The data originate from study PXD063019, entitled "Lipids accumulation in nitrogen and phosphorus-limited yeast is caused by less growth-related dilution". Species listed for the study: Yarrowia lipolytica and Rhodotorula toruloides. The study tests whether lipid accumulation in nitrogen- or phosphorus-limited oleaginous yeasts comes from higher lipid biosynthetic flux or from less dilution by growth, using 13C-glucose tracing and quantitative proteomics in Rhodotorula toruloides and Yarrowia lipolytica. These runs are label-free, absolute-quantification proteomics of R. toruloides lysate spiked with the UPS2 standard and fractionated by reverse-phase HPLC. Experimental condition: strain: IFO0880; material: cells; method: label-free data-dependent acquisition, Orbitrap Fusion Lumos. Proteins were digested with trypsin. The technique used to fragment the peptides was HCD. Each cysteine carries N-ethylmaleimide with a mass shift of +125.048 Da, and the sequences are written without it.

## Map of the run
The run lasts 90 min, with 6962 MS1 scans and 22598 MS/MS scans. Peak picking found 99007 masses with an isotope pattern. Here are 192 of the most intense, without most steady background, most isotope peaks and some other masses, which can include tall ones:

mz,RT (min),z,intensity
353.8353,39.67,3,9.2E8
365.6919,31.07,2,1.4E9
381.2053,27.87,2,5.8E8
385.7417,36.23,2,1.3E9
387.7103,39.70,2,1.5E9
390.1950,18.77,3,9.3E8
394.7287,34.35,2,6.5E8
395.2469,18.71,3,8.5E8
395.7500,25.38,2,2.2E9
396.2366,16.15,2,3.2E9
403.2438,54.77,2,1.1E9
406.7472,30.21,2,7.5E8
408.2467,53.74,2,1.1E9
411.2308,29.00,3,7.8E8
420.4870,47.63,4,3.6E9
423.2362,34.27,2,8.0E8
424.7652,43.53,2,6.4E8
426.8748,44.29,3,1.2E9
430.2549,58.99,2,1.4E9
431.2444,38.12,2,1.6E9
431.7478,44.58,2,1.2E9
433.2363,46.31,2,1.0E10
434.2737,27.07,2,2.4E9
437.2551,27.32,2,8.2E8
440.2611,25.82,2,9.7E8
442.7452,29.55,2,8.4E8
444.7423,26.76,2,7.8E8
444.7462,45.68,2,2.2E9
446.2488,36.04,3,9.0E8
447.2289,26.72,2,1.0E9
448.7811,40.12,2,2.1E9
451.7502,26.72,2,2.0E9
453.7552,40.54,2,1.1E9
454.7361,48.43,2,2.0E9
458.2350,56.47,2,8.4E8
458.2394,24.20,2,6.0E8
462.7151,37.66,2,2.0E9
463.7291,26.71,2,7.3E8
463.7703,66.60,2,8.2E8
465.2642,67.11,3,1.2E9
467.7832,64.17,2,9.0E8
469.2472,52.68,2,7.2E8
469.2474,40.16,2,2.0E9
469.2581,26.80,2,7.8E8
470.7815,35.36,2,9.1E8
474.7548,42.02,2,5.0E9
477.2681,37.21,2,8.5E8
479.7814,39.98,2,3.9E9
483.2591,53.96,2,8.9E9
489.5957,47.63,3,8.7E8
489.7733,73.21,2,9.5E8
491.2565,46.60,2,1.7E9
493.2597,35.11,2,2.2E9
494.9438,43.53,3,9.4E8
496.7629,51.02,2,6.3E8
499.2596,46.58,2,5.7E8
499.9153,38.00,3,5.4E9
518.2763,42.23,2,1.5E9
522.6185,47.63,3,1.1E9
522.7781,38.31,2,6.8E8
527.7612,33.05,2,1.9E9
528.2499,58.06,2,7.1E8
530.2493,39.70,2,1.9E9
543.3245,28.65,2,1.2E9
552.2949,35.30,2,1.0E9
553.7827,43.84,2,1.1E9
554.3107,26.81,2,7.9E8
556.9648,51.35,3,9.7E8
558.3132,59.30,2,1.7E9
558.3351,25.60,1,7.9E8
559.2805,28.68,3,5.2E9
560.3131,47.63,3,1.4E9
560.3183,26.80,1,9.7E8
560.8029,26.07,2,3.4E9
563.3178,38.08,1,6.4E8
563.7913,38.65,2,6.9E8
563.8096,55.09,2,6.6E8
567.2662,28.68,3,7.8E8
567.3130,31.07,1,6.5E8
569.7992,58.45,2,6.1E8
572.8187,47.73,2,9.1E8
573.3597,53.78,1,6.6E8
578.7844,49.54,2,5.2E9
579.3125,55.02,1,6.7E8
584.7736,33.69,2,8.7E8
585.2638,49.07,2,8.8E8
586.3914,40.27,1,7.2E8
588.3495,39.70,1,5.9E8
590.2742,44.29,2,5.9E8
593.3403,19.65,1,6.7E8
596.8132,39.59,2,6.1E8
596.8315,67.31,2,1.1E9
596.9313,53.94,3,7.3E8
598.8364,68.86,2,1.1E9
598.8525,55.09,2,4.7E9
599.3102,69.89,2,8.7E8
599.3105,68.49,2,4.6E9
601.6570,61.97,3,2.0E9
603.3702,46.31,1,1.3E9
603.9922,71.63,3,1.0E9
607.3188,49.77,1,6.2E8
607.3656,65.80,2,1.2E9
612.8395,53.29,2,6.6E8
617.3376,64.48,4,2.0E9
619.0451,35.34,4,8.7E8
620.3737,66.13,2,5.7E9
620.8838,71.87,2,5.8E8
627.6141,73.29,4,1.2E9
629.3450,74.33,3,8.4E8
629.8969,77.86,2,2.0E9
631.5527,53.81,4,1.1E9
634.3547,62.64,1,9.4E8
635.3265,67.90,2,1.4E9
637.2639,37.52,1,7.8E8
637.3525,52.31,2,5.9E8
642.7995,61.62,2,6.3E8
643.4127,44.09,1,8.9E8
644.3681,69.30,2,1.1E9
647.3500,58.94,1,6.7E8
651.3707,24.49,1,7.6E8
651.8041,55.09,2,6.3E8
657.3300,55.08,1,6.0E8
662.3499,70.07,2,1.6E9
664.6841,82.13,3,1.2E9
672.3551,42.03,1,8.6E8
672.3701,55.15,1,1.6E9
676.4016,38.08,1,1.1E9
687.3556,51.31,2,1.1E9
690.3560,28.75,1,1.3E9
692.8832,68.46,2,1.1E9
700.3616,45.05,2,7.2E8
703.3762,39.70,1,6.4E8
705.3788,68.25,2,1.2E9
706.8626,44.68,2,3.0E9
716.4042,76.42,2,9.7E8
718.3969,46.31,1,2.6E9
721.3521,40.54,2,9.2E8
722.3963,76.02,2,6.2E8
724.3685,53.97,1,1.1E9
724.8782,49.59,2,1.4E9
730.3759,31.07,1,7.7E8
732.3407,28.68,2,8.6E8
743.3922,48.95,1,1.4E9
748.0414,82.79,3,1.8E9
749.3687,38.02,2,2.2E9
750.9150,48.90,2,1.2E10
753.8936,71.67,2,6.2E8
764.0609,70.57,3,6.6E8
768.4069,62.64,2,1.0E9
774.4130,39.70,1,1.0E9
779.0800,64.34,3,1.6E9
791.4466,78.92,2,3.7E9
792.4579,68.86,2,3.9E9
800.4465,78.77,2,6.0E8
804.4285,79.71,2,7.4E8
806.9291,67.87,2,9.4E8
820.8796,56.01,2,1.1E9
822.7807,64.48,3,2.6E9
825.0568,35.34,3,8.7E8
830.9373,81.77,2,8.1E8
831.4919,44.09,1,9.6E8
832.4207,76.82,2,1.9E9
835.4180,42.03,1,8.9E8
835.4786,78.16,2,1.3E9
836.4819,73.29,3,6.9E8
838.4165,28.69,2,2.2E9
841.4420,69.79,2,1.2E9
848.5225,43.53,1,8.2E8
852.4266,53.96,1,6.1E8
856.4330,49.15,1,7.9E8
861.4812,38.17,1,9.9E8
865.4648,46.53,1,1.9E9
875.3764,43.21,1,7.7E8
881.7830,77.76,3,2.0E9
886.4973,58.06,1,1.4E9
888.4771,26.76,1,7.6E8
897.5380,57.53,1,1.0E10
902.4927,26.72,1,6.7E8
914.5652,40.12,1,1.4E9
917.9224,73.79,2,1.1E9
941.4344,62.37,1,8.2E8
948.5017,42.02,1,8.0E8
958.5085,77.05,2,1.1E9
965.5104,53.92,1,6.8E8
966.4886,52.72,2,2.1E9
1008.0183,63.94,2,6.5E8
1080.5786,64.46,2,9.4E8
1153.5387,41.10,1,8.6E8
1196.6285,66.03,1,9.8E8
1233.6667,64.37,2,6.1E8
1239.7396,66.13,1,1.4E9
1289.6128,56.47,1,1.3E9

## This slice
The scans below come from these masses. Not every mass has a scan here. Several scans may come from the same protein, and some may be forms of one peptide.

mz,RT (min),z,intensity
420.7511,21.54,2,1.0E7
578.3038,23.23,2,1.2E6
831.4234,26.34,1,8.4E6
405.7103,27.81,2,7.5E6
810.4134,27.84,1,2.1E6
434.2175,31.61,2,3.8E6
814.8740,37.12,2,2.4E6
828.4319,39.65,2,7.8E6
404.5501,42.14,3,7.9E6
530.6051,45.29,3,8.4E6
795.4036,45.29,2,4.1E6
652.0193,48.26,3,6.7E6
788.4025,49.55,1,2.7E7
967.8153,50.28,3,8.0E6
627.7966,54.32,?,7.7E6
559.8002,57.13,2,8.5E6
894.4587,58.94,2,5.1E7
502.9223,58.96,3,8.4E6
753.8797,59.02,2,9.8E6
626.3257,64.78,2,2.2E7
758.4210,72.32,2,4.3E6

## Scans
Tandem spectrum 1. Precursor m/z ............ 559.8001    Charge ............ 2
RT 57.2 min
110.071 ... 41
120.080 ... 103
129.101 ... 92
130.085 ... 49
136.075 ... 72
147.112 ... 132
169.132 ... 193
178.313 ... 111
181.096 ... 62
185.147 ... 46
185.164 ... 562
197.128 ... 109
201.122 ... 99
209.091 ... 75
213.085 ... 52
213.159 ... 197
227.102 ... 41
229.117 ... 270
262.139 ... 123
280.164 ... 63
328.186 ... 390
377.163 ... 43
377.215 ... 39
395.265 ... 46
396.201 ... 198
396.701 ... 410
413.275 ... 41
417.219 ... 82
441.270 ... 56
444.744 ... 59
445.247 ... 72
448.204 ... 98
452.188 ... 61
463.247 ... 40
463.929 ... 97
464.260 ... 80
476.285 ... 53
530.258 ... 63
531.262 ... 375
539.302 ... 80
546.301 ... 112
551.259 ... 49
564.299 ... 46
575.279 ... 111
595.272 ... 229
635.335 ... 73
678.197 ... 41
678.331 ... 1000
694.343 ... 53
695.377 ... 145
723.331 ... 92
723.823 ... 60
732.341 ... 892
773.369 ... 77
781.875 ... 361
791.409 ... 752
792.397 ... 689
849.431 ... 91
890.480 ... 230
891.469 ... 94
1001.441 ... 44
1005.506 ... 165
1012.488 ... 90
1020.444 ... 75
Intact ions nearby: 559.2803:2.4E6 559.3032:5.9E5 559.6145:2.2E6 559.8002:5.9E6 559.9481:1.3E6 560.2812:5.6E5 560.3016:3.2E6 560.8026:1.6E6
Interpretation: LDVLFNNAGR [very strong]
Protein: FGENESH: predicted gene_6.265 protein (FGENESH: predicted gene_6.265, A0A0K3CFY3)
Ion assignments:
- 120.080: Imm-F
- 201.122: a2
- 229.117: b2
- 328.186: b3
- 413.275: a4
- 417.219: y4
- 441.270: b4
- 531.262: y5
- 678.331: y6
- 791.409: y7
- 890.480: y8
- 1005.506: y9

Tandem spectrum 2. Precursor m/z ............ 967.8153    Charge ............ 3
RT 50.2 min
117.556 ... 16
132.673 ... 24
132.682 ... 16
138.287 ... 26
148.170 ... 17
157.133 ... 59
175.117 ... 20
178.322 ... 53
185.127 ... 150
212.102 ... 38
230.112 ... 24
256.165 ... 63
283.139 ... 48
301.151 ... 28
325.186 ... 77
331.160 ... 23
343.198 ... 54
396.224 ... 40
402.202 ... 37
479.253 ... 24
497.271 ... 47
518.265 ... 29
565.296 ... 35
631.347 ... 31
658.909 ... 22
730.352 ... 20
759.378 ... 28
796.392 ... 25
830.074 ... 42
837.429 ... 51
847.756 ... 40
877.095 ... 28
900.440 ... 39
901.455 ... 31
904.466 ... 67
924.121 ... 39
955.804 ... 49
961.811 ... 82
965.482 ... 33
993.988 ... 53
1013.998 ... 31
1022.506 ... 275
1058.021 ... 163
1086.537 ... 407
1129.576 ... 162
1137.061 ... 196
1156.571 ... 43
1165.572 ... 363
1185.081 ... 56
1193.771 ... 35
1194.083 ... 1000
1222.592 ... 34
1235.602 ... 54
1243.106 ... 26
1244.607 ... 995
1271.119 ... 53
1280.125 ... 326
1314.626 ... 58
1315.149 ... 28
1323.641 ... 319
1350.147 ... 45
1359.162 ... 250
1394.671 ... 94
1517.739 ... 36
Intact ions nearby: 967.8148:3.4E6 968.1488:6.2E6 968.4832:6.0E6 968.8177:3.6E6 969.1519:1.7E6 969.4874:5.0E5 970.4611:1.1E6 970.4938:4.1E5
Interpretation: IAASATGGTGAGGQQRPYQPQSWLSQQR [very strong]
Protein: HOOK protein-domain containing protein (AAT19DRAFT_13852, A0A2T0A9Y9)
Ion assignments:
- 157.133: a2
- 175.117: y1
- 185.127: b2
- 212.102: internal-AAS-18
- 230.112: internal-AAS
- 256.165: b3
- 301.151: internal-AASA
- 325.186: b4-18
- 331.160: internal-ASAT
- 343.198: b4
- 396.224: b5-18
- 497.271: b6-18
- 518.265: y4
- 565.296: y9(2+)
- 631.347: y5
- 759.378: y12(2+)
- 837.429: y13(2+)
- 901.455: y14(2+)
- 904.466: y7
- 961.811: precursor-18(3+)
- 965.482: y15(2+)
- 993.988: y16(2+)
- 1013.998: y17-17(2+)
- 1022.506: y17(2+)
- 1058.021: y18(2+)
- 1086.537: y19(2+)
- 1129.576: y9
- 1137.061: y20(2+)
- 1156.571: y21-18(2+)
- 1165.572: y21(2+)
- 1185.081: y22-18(2+)
- 1194.083: y22(2+)
- 1235.602: y23-18(2+)
- 1244.607: y23(2+)
- 1271.119: y24-18(2+)
- 1280.125: y24(2+)
- 1314.626: y25-18(2+)
- 1323.641: y25(2+)
- 1350.147: y26-18(2+)
- 1359.162: y26(2+)
- 1394.671: y27(2+)
- 1517.739: y12

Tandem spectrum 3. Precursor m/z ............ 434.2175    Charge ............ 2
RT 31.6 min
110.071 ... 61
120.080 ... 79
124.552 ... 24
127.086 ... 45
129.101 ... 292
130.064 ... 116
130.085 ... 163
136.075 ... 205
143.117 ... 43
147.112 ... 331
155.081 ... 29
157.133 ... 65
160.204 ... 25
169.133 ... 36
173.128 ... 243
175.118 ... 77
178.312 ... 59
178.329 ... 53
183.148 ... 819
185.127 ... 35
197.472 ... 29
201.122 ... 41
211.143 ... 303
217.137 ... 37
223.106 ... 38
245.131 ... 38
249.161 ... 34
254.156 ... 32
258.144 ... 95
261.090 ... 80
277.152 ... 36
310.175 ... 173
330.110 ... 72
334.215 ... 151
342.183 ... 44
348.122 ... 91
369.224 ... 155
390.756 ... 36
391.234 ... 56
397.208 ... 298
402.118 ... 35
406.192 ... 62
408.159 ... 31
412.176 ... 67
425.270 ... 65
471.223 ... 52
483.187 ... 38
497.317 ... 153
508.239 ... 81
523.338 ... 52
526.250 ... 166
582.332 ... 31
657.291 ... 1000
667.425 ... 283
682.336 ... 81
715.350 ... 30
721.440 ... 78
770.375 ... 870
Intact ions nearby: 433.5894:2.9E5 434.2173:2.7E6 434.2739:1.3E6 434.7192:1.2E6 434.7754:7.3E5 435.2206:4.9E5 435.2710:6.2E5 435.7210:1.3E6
Interpretation: PLMESYK [very strong]
Protein: HOOK protein-domain containing protein (AAT19DRAFT_13852, A0A2T0A9Y9)
Ion assignments:
- 129.101: y1-18
- 130.085: y1-17
- 136.075: Imm-Y
- 147.112: y1
- 183.148: a2
- 211.143: b2
- 217.137: internal-LM-28
- 245.131: internal-LM
- 261.090: internal-ME
- 310.175: y2
- 330.110: internal-MES-18
- 342.183: b3
- 348.122: internal-MES
- 397.208: y3
- 471.223: b4
- 508.239: y4-18
- 526.250: y4
- 657.291: y5
- 770.375: y6

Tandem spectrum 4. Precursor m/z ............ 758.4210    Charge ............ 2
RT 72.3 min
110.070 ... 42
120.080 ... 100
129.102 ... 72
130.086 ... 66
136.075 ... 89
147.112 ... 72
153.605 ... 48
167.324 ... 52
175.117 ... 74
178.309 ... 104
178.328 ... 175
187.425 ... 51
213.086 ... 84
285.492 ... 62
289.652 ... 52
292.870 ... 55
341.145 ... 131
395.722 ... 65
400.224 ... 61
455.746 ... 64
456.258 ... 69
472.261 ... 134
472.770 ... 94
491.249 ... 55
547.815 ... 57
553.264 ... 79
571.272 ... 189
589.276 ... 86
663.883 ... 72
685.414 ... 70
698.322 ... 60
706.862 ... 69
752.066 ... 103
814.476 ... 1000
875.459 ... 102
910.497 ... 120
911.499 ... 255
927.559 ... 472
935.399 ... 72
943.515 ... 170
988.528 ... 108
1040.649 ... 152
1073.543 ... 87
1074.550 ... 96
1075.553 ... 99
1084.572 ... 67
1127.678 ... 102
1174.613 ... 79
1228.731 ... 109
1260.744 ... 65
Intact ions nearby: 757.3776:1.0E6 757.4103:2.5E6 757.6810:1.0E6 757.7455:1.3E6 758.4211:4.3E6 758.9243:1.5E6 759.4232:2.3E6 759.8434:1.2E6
Interpretation: SAETSILPIITSQR [very strong]
Protein: Protein CASP (FGENESH: predicted gene_3.369, A0A0K3CBP1)
Ion assignments:
- 175.117: y1
- 491.249: y4
- 571.272: b6-18
- 589.276: b6
- 814.476: y7
- 927.559: y8
- 1040.649: y9
- 1127.678: y10
- 1228.731: y11

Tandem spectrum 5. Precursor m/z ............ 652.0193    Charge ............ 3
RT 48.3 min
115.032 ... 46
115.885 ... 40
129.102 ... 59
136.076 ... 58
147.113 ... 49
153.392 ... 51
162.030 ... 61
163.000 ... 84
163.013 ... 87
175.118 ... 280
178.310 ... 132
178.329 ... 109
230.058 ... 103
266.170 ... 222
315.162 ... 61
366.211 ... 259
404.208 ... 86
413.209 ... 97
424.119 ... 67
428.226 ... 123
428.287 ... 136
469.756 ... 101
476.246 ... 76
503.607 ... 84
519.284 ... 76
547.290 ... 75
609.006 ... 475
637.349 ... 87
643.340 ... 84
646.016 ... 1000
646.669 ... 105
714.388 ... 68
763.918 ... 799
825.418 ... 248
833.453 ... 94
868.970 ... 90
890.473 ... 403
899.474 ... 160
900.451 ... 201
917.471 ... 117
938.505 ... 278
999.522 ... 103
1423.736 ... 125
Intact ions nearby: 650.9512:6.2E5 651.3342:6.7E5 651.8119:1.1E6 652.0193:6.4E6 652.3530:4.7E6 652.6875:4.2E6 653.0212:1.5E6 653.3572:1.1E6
Interpretation: EAARPATQLVGEAESLRR [strong]
Protein: protein-ribulosamine 3-kinase (FGENESH: predicted gene_9.8, A0A0K3CNR0)
Ion assignments:
- 175.118: y1
- 266.170: y4(2+)
- 366.211: y6(2+)
- 404.208: b8-18(2+)
- 413.209: b8(2+)
- 428.226: b4
- 469.756: b9(2+)
- 519.284: b10(2+)
- 609.006: y17(3+)
- 643.340: y5-17
- 646.016: precursor-18(3+)
- 714.388: y6-17
- 763.918: y14(2+)
- 825.418: b8
- 833.453: y15-17(2+)
- 868.970: y16-17(2+)
- 890.473: b17(2+)
- 899.474: y8-18
- 900.451: y8-17
- 917.471: y8
- 938.505: b9
- 999.522: y9-17
- 1423.736: b14

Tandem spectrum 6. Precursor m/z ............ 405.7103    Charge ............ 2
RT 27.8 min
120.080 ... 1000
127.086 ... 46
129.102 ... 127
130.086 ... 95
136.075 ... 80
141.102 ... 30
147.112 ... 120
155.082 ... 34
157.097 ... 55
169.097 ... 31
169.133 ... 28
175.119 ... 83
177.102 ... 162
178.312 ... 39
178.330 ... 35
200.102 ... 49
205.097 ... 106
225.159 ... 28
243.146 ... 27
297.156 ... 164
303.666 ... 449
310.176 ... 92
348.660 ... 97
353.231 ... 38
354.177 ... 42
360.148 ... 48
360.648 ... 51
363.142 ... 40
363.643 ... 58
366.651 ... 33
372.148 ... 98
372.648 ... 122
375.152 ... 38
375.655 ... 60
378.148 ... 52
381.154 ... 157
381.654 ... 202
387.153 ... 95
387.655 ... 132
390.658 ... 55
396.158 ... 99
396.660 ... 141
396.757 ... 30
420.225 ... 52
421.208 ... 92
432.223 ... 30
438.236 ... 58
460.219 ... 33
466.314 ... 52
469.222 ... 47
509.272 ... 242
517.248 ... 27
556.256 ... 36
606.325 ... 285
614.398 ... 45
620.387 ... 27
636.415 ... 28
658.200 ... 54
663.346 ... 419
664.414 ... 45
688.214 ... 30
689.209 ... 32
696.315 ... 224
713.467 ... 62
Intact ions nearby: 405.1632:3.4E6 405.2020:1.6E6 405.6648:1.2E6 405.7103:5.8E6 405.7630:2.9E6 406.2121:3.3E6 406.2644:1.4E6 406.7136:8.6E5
Interpretation: FGPAQYK [very strong]
Protein: BY PROTMAP: gi|472580781|gb|EMS18554.1| chitin synthase activator [Rhodosporidium toruloides NP11] gi|647399817|emb|CDR44785.1| RHTO0S10e00474g1_1 [Rhodosporidium toruloides] (FGENESH: predicted gene_2.152, A0A0K3C8Z2)
Ion assignments:
- 120.080: Imm-F
- 127.086: internal-GP-28
- 129.102: y1-18
- 130.086: y1-17
- 136.075: Imm-Y
- 141.102: internal-PA-28
- 147.112: y1
- 155.082: internal-GP
- 169.097: internal-PA
- 177.102: a2
- 200.102: internal-AQ
- 205.097: b2
- 297.156: internal-PAQ
- 303.666: y5(2+)
- 310.176: y2
- 354.177: internal-GPAQ
- 420.225: y3-18
- 421.208: y3-17
- 438.236: y3
- 460.219: internal-PAQY
- 509.272: y4
- 606.325: y5
- 663.346: y6

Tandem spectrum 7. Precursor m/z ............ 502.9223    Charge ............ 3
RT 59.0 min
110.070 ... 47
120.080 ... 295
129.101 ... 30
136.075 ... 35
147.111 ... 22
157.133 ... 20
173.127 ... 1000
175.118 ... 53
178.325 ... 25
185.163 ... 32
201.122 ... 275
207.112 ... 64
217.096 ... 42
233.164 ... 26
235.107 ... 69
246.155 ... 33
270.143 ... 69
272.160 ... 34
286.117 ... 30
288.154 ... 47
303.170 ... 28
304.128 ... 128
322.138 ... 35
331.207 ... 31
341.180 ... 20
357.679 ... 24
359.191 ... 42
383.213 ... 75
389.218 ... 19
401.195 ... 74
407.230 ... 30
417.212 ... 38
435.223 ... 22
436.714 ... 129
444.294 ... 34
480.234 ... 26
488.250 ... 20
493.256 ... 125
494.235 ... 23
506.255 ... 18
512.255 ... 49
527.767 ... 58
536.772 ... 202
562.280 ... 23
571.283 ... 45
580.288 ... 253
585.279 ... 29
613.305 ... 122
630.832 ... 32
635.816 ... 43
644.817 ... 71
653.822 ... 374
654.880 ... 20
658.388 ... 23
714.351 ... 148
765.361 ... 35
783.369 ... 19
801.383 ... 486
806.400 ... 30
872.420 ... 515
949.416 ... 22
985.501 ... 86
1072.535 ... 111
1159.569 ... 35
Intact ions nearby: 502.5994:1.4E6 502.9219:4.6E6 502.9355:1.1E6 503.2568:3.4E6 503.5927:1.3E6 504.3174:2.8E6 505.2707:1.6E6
Interpretation: SLFSSLASTTEHAR [very strong]
Protein: HOOK protein-domain containing protein (AAT19DRAFT_13852, A0A2T0A9Y9)
Ion assignments:
- 110.070: Imm-H
- 120.080: Imm-F
- 173.127: a2
- 175.118: y1
- 201.122: b2
- 207.112: internal-FS-28
- 217.096: internal-FS-18
- 235.107: internal-FS
- 246.155: y2
- 270.143: internal-SSL-18
- 272.160: internal-SLA
- 288.154: internal-SSL
- 304.128: internal-FSS-18
- 322.138: internal-FSS
- 357.679: y6(2+)
- 359.191: internal-SSLA
- 383.213: y3
- 401.195: y7(2+)
- 407.230: a4
- 417.212: b4-18
- 435.223: b4
- 436.714: y8(2+)
- 493.256: y9(2+)
- 512.255: y4
- 527.767: y10-18(2+)
- 536.772: y10(2+)
- 571.283: y11-18(2+)
- 580.288: y11(2+)
- 613.305: y5
- 644.817: y12-18(2+)
- 653.822: y12(2+)
- 714.351: y6
- 783.369: y7-18
- 801.383: y7
- 872.420: y8
- 985.501: y9
- 1072.535: y10
- 1159.569: y11

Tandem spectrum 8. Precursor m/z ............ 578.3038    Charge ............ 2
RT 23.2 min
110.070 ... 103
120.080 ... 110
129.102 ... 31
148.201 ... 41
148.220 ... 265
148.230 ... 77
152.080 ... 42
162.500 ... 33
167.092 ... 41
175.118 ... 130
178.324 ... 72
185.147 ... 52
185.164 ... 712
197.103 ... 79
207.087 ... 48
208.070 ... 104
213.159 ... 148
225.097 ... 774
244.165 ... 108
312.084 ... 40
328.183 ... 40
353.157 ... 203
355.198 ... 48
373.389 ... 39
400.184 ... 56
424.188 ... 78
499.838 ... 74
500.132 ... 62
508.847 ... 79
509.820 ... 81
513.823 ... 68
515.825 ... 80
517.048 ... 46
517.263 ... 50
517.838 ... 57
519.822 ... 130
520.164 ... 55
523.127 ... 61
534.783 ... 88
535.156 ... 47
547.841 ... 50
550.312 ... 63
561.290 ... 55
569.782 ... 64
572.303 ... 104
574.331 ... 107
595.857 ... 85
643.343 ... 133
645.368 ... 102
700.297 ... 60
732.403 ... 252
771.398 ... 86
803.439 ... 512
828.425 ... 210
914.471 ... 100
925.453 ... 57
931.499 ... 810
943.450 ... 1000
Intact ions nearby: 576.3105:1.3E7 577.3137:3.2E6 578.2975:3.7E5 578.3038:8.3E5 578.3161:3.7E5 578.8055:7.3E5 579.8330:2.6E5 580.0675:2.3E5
Interpretation: VIDGGAAAQEPK [very strong]
Protein: Exocyst complex component SEC5 (FGENESH: predicted gene_9.179, A0A0K3CJY4)
Ion assignments:
- 129.102: y1-18
- 185.164: a2
- 213.159: b2
- 244.165: y2
- 328.183: b3
- 355.198: y3-18
- 400.184: internal-AAQE
- 569.782: precursor-17(2+)
- 572.303: y5
- 643.343: y6
- 771.398: y8
- 828.425: y9
- 925.453: y10-18
- 943.450: y10

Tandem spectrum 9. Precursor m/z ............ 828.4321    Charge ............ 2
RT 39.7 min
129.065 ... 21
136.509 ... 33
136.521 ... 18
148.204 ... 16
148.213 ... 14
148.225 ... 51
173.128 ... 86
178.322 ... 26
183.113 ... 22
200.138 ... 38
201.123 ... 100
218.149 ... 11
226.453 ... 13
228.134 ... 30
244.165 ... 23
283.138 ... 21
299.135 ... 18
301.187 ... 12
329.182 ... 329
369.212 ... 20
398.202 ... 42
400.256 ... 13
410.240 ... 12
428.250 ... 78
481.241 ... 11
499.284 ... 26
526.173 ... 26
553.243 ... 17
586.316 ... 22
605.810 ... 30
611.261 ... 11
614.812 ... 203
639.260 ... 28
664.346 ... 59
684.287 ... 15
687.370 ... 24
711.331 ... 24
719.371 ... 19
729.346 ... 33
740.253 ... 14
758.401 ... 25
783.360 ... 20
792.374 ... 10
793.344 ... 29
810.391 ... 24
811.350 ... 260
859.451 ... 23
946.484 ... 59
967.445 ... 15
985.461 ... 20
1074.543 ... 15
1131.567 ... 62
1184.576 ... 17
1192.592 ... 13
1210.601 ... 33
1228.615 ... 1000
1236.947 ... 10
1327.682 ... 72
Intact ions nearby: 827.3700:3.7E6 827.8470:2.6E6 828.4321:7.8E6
Interpretation: SLQVPGQSTATSGPTPK [very strong]
Protein: Transmembrane protein (AAT19DRAFT_12535, A0A2T0AGI5)
Ion assignments:
- 173.128: a2
- 183.113: b2-18
- 200.138: internal-QV-28
- 201.123: b2
- 228.134: internal-QV
- 244.165: y2
- 283.138: internal-PGQ
- 301.187: a3
- 329.182: b3
- 400.256: a4
- 410.240: b4-18
- 428.250: b4
- 499.284: y5
- 586.316: y6
- 605.810: y13-18(2+)
- 614.812: y13(2+)
- 664.346: y14(2+)
- 687.370: y7
- 719.371: y15-18(2+)
- 758.401: y8
- 859.451: y9
- 946.484: y10
- 1074.543: y11
- 1131.567: y12
- 1210.601: y13-18
- 1228.615: y13
- 1327.682: y14

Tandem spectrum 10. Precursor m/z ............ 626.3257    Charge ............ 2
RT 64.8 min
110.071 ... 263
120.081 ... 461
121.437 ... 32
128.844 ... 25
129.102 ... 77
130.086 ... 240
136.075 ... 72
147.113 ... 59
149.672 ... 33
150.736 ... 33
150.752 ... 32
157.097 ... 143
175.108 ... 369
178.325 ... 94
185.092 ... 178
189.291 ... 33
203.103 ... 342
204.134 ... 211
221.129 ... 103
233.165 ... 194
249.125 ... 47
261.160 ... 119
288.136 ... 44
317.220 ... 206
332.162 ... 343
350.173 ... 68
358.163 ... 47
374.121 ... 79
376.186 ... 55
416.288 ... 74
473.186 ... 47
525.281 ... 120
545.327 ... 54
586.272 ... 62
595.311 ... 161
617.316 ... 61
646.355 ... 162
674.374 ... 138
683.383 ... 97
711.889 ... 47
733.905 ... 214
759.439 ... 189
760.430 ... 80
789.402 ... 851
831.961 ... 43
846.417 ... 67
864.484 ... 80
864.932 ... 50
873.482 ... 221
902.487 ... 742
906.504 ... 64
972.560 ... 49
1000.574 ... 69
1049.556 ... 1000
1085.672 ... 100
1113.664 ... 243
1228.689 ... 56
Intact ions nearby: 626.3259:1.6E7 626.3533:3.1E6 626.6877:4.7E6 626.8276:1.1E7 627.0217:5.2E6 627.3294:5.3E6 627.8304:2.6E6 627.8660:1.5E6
Interpretation: TTFLDEEVLGK [very strong]
Protein: Cohesin-associated protein Pds5 (AAT19DRAFT_9437, A0A2T0A261)
Ion assignments:
- 120.081: Imm-F
- 129.102: y1-18
- 130.086: y1-17
- 147.113: y1
- 175.108: a2
- 185.092: b2-18
- 203.103: b2
- 204.134: y2
- 221.129: internal-TF-28
- 233.165: internal-FL-28
- 249.125: internal-TF
- 261.160: internal-FL
- 317.220: y3
- 332.162: b3-18
- 350.173: b3
- 358.163: internal-LDE
- 374.121: internal-DEE
- 376.186: internal-FLD
- 416.288: y4
- 473.186: internal-DEEV
- 525.281: y9(2+)
- 545.327: y5
- 617.316: precursor-18(2+)
- 674.374: y6
- 789.402: y7
- 902.487: y8
- 1049.556: y9

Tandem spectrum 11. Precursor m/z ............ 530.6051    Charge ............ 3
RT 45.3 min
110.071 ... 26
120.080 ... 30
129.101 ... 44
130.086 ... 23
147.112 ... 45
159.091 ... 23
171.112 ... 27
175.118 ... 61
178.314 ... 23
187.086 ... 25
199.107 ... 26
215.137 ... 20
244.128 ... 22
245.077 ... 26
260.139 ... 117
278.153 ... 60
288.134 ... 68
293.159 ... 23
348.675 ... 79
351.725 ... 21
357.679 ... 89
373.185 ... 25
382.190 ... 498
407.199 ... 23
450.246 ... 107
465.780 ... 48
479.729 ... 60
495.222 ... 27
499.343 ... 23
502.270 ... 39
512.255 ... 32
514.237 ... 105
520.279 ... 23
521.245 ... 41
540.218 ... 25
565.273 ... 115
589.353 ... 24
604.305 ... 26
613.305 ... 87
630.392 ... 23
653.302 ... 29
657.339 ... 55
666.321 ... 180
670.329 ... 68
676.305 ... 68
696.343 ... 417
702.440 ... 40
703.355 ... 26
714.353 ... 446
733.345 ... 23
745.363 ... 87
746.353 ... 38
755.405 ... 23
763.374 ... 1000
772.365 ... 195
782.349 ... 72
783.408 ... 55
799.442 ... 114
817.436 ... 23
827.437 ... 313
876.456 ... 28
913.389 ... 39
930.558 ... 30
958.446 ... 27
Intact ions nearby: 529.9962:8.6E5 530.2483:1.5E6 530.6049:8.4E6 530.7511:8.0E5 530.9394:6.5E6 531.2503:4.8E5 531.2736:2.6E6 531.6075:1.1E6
Interpretation: NRQDVTIPTDFQR [very strong]
Protein: Exocyst complex component SEC5 (FGENESH: predicted gene_9.179, A0A0K3CJY4)
Ion assignments:
- 120.080: Imm-F
- 171.112: internal-PT-28
- 175.118: y1
- 199.107: internal-PT
- 215.137: internal-TI
- 348.675: b6-18(2+)
- 357.679: b6(2+)
- 373.185: y6-18(2+)
- 382.190: y6(2+)
- 450.246: y3
- 514.237: b4
- 565.273: y4
- 613.305: b5
- 666.321: y5
- 696.343: b6-18
- 714.353: b6
- 745.363: y6-18
- 746.353: y6-17
- 763.374: y6
- 799.442: a7
- 827.437: b7
- 876.456: y7
Likely co-fragmented peptide: TWDHLEMK, 2+, precursor 530.25. Ions: y1 147.112, y2 278.153, b2 288.134, y3 407.199, y4 520.279, b4 540.218, b5 653.302, y5 657.339, y6 772.365, b6 782.349, b7 913.389, y7 958.446

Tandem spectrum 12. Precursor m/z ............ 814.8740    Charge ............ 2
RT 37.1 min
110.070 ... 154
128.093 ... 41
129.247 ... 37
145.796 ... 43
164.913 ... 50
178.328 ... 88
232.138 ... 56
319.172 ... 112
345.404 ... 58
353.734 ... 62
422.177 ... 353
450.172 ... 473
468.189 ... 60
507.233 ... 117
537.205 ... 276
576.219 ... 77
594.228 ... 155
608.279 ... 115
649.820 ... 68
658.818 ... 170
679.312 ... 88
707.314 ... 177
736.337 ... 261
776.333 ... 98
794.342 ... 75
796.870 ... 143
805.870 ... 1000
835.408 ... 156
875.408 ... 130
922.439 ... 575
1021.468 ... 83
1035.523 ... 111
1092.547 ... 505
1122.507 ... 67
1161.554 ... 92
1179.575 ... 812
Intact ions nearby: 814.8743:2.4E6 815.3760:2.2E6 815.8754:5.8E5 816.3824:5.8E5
Interpretation: (pyro)-QGSGHSGLSVQTGMSGR [very strong]
Protein: Exocyst complex component SEC5 (FGENESH: predicted gene_9.179, A0A0K3CJY4)
Ion assignments:
- 110.070: Imm-H
- 232.138: y2
- 319.172: y3
- 422.177: a5
- 450.172: b5
- 507.233: y5
- 537.205: b6
- 576.219: b7-18
- 594.228: b7
- 608.279: y6
- 649.820: y13-18(2+)
- 658.818: y13(2+)
- 679.312: a8
- 707.314: b8
- 736.337: y7
- 776.333: b9-18
- 794.342: b9
- 805.870: precursor-18(2+)
- 835.408: y8
- 922.439: y9
- 1021.468: b11
- 1035.523: y10
- 1092.547: y11
- 1122.507: b12
- 1179.575: y12

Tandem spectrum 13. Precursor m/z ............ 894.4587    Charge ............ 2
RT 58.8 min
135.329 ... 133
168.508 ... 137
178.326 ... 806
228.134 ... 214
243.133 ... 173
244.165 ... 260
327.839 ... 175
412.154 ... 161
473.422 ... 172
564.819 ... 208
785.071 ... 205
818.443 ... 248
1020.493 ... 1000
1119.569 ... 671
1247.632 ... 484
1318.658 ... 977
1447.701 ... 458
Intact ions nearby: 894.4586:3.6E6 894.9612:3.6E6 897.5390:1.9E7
Interpretation: VGALEAQVSDLQTEATR [strong]
Protein: Protein CASP (FGENESH: predicted gene_3.369, A0A0K3CBP1)
Ion assignments:
- 228.134: b3
- 243.133: internal-LE
- 818.443: y7
- 1020.493: y9
- 1119.569: y10
- 1247.632: y11
- 1318.658: y12
- 1447.701: y13

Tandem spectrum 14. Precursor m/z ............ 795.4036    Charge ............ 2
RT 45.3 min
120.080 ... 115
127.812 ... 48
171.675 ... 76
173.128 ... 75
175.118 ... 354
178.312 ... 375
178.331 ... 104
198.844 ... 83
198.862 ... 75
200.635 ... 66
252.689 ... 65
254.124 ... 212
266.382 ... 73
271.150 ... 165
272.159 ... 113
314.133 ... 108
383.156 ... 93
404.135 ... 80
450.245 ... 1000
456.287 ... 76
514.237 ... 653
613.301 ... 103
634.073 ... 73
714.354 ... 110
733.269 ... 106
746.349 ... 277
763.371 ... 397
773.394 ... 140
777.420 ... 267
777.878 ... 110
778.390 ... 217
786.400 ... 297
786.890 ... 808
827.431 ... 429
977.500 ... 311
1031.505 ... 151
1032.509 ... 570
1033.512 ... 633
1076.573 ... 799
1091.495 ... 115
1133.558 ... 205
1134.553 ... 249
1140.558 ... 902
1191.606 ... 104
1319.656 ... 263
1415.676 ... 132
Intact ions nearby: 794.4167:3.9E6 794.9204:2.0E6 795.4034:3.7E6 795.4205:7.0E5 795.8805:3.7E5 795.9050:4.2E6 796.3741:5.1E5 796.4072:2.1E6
The same neutral mass as scan 11, in a different charge state and at about the same time. Recurring here: scan 11's b4, b5, b6, b7, y1, y3 and y6.
Interpretation: NRQDVTIPTDFQR [very strong]
Protein: Exocyst complex component SEC5 (FGENESH: predicted gene_9.179, A0A0K3CJY4)
Ion assignments:
- 120.080: Imm-F
- 175.118: y1
- 254.124: b2-17
- 271.150: b2
- 314.133: internal-PTD
- 450.245: y3
- 514.237: b4
- 613.301: b5
- 714.354: b6
- 746.349: y6-17
- 763.371: y6
- 786.400: precursor-18(2+)
- 786.890: precursor-17(2+)
- 827.431: b7
- 977.500: y8
- 1076.573: y9
- 1140.558: b10
- 1191.606: y10
- 1319.656: y11
- 1415.676: b12

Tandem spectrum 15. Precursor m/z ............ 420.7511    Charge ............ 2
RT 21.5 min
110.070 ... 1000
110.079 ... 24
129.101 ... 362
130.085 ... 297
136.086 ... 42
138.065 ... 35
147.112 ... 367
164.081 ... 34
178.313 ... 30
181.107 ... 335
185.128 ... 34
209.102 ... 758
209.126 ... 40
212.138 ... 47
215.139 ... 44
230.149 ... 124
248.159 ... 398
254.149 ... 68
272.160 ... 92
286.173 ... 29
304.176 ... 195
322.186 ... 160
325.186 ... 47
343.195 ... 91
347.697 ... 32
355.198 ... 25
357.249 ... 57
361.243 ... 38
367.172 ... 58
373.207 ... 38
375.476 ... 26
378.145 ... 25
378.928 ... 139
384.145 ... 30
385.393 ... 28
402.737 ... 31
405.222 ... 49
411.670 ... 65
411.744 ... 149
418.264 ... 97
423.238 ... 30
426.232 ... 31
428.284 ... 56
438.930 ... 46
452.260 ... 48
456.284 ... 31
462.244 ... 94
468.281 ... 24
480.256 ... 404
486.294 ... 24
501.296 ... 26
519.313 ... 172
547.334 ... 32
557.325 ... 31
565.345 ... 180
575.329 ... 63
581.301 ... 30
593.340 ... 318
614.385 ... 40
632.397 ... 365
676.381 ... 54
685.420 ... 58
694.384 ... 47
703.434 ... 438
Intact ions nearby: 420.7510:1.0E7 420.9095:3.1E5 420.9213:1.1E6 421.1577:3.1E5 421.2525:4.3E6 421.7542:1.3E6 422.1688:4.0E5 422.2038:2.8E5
Interpretation: HAITGLTK [very strong]
Protein: FGENESH: predicted gene_6.265 protein (FGENESH: predicted gene_6.265, A0A0K3CFY3)
Ion assignments:
- 110.070: Imm-H
- 129.101: y1-18
- 130.085: y1-17
- 147.112: y1
- 181.107: a2
- 185.128: internal-AI
- 209.102: b2
- 215.139: internal-IT
- 230.149: y2-18
- 248.159: y2
- 254.149: internal-ITG-18
- 272.160: internal-ITG
- 286.173: internal-AIT
- 304.176: b3-18
- 322.186: b3
- 343.195: internal-AITG
- 347.697: b7(2+)
- 361.243: y3
- 373.207: internal-TGLT
- 405.222: b4-18
- 411.744: precursor-18(2+)
- 418.264: y4
- 423.238: b4
- 452.260: a5
- 462.244: b5-18
- 480.256: b5
- 501.296: y5-18
- 519.313: y5
- 565.345: a6
- 575.329: b6-18
- 593.340: b6
- 614.385: y6-18
- 632.397: y6
- 676.381: b7-18
- 685.420: y7-18
- 694.384: b7
- 703.434: y7

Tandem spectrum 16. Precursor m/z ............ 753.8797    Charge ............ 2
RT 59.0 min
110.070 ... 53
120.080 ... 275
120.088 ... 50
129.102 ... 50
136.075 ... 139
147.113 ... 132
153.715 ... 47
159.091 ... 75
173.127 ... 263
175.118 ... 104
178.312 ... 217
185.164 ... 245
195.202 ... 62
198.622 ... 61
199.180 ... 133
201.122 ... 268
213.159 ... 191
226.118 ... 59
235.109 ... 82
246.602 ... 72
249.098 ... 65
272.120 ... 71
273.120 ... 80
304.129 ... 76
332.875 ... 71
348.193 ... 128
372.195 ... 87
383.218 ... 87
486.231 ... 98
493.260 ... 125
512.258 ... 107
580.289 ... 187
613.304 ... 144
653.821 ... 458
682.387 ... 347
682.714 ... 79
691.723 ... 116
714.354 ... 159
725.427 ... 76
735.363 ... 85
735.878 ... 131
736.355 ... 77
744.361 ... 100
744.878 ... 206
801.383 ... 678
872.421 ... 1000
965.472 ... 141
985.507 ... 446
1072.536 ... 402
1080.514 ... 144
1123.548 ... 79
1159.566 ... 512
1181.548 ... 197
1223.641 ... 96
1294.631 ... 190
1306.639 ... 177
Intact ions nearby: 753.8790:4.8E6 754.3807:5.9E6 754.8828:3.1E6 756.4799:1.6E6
The same neutral mass as scan 7, in a different charge state and at about the same time. The peaks in common include scan 7's y7, y8, y9, y9(2+), y10, y11, y11(2+) and y12(2+).
Interpretation: SLFSSLASTTEHAR [very strong]
Protein: HOOK protein-domain containing protein (AAT19DRAFT_13852, A0A2T0A9Y9)
Ion assignments:
- 110.070: Imm-H
- 120.080: Imm-F
- 173.127: a2
- 175.118: y1
- 201.122: b2
- 235.109: internal-FS
- 348.193: b3
- 383.218: y3
- 493.260: y9(2+)
- 512.258: y4
- 580.289: y11(2+)
- 613.304: y5
- 653.821: y12(2+)
- 714.354: y6
- 744.878: precursor-18(2+)
- 801.383: y7
- 872.421: y8
- 985.507: y9
- 1072.536: y10
- 1159.566: y11
- 1306.639: y12

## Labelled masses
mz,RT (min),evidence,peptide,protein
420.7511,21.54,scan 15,HAITGLTK,FGENESH: predicted gene_6.265 protein (A0A0K3CFY3)
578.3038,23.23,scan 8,VIDGGAAAQEPK,Exocyst complex component SEC5 (A0A0K3CJY4)
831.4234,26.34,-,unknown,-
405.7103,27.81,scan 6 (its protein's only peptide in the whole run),FGPAQYK,BY PROTMAP: gi|472580781|gb|EMS18554.1| chitin synthase activator [Rhodosporidium toruloides NP11] gi|647399817|emb|CDR44785.1| RHTO0S10e00474g1_1 [Rhodosporidium toruloides] (A0A0K3C8Z2) (rests on one peptide)
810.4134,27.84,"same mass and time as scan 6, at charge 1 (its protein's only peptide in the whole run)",FGPAQYK,BY PROTMAP: gi|472580781|gb|EMS18554.1| chitin synthase activator [Rhodosporidium toruloides NP11] gi|647399817|emb|CDR44785.1| RHTO0S10e00474g1_1 [Rhodosporidium toruloides] (A0A0K3C8Z2) (rests on one peptide)
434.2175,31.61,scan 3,PLMESYK,HOOK protein-domain containing protein (A0A2T0A9Y9)
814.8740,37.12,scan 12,(pyro)-QGSGHSGLSVQTGMSGR,Exocyst complex component SEC5 (A0A0K3CJY4)
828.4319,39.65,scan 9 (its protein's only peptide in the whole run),SLQVPGQSTATSGPTPK,Transmembrane protein (A0A2T0AGI5) (rests on one peptide)
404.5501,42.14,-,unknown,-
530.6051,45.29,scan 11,NRQDVTIPTDFQR,Exocyst complex component SEC5 (A0A0K3CJY4)
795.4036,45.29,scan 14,NRQDVTIPTDFQR,Exocyst complex component SEC5 (A0A0K3CJY4)
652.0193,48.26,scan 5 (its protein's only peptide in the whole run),EAARPATQLVGEAESLRR,protein-ribulosamine 3-kinase (A0A0K3CNR0) (rests on one peptide)
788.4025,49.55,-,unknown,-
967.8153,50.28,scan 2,IAASATGGTGAGGQQRPYQPQSWLSQQR,HOOK protein-domain containing protein (A0A2T0A9Y9)
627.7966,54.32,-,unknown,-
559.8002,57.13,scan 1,LDVLFNNAGR,FGENESH: predicted gene_6.265 protein (A0A0K3CFY3)
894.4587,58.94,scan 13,VGALEAQVSDLQTEATR,Protein CASP (A0A0K3CBP1)
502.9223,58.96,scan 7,SLFSSLASTTEHAR,HOOK protein-domain containing protein (A0A2T0A9Y9)
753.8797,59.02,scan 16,SLFSSLASTTEHAR,HOOK protein-domain containing protein (A0A2T0A9Y9)
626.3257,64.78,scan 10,TTFLDEEVLGK,Cohesin-associated protein Pds5 (A0A2T0A261)
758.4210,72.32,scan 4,SAETSILPIITSQR,Protein CASP (A0A0K3CBP1)

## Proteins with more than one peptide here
- Scans 1 and 15: 2 peptides of FGENESH: predicted gene_6.265 protein (FGENESH: predicted gene_6.265, A0A0K3CFY3). These scans cover residues 93-102 and 172-179 of its 266 residues.
- Scans 2, 3, 7 and 16: 3 peptides of HOOK protein-domain containing protein (AAT19DRAFT_13852, A0A2T0A9Y9). These scans cover residues 7-20, 386-392 and 815-842 of its 853 residues.
- Scans 4 and 13: 2 peptides of Protein CASP (FGENESH: predicted gene_3.369, A0A0K3CBP1). These scans cover residues 286-302 and 514-527 of its 684 residues.
- Scans 8, 11, 12 and 14: 3 peptides of Exocyst complex component SEC5 (FGENESH: predicted gene_9.179, A0A0K3CJY4). These scans cover residues 57-73, 699-711 and 1005-1016 of its 1025 residues.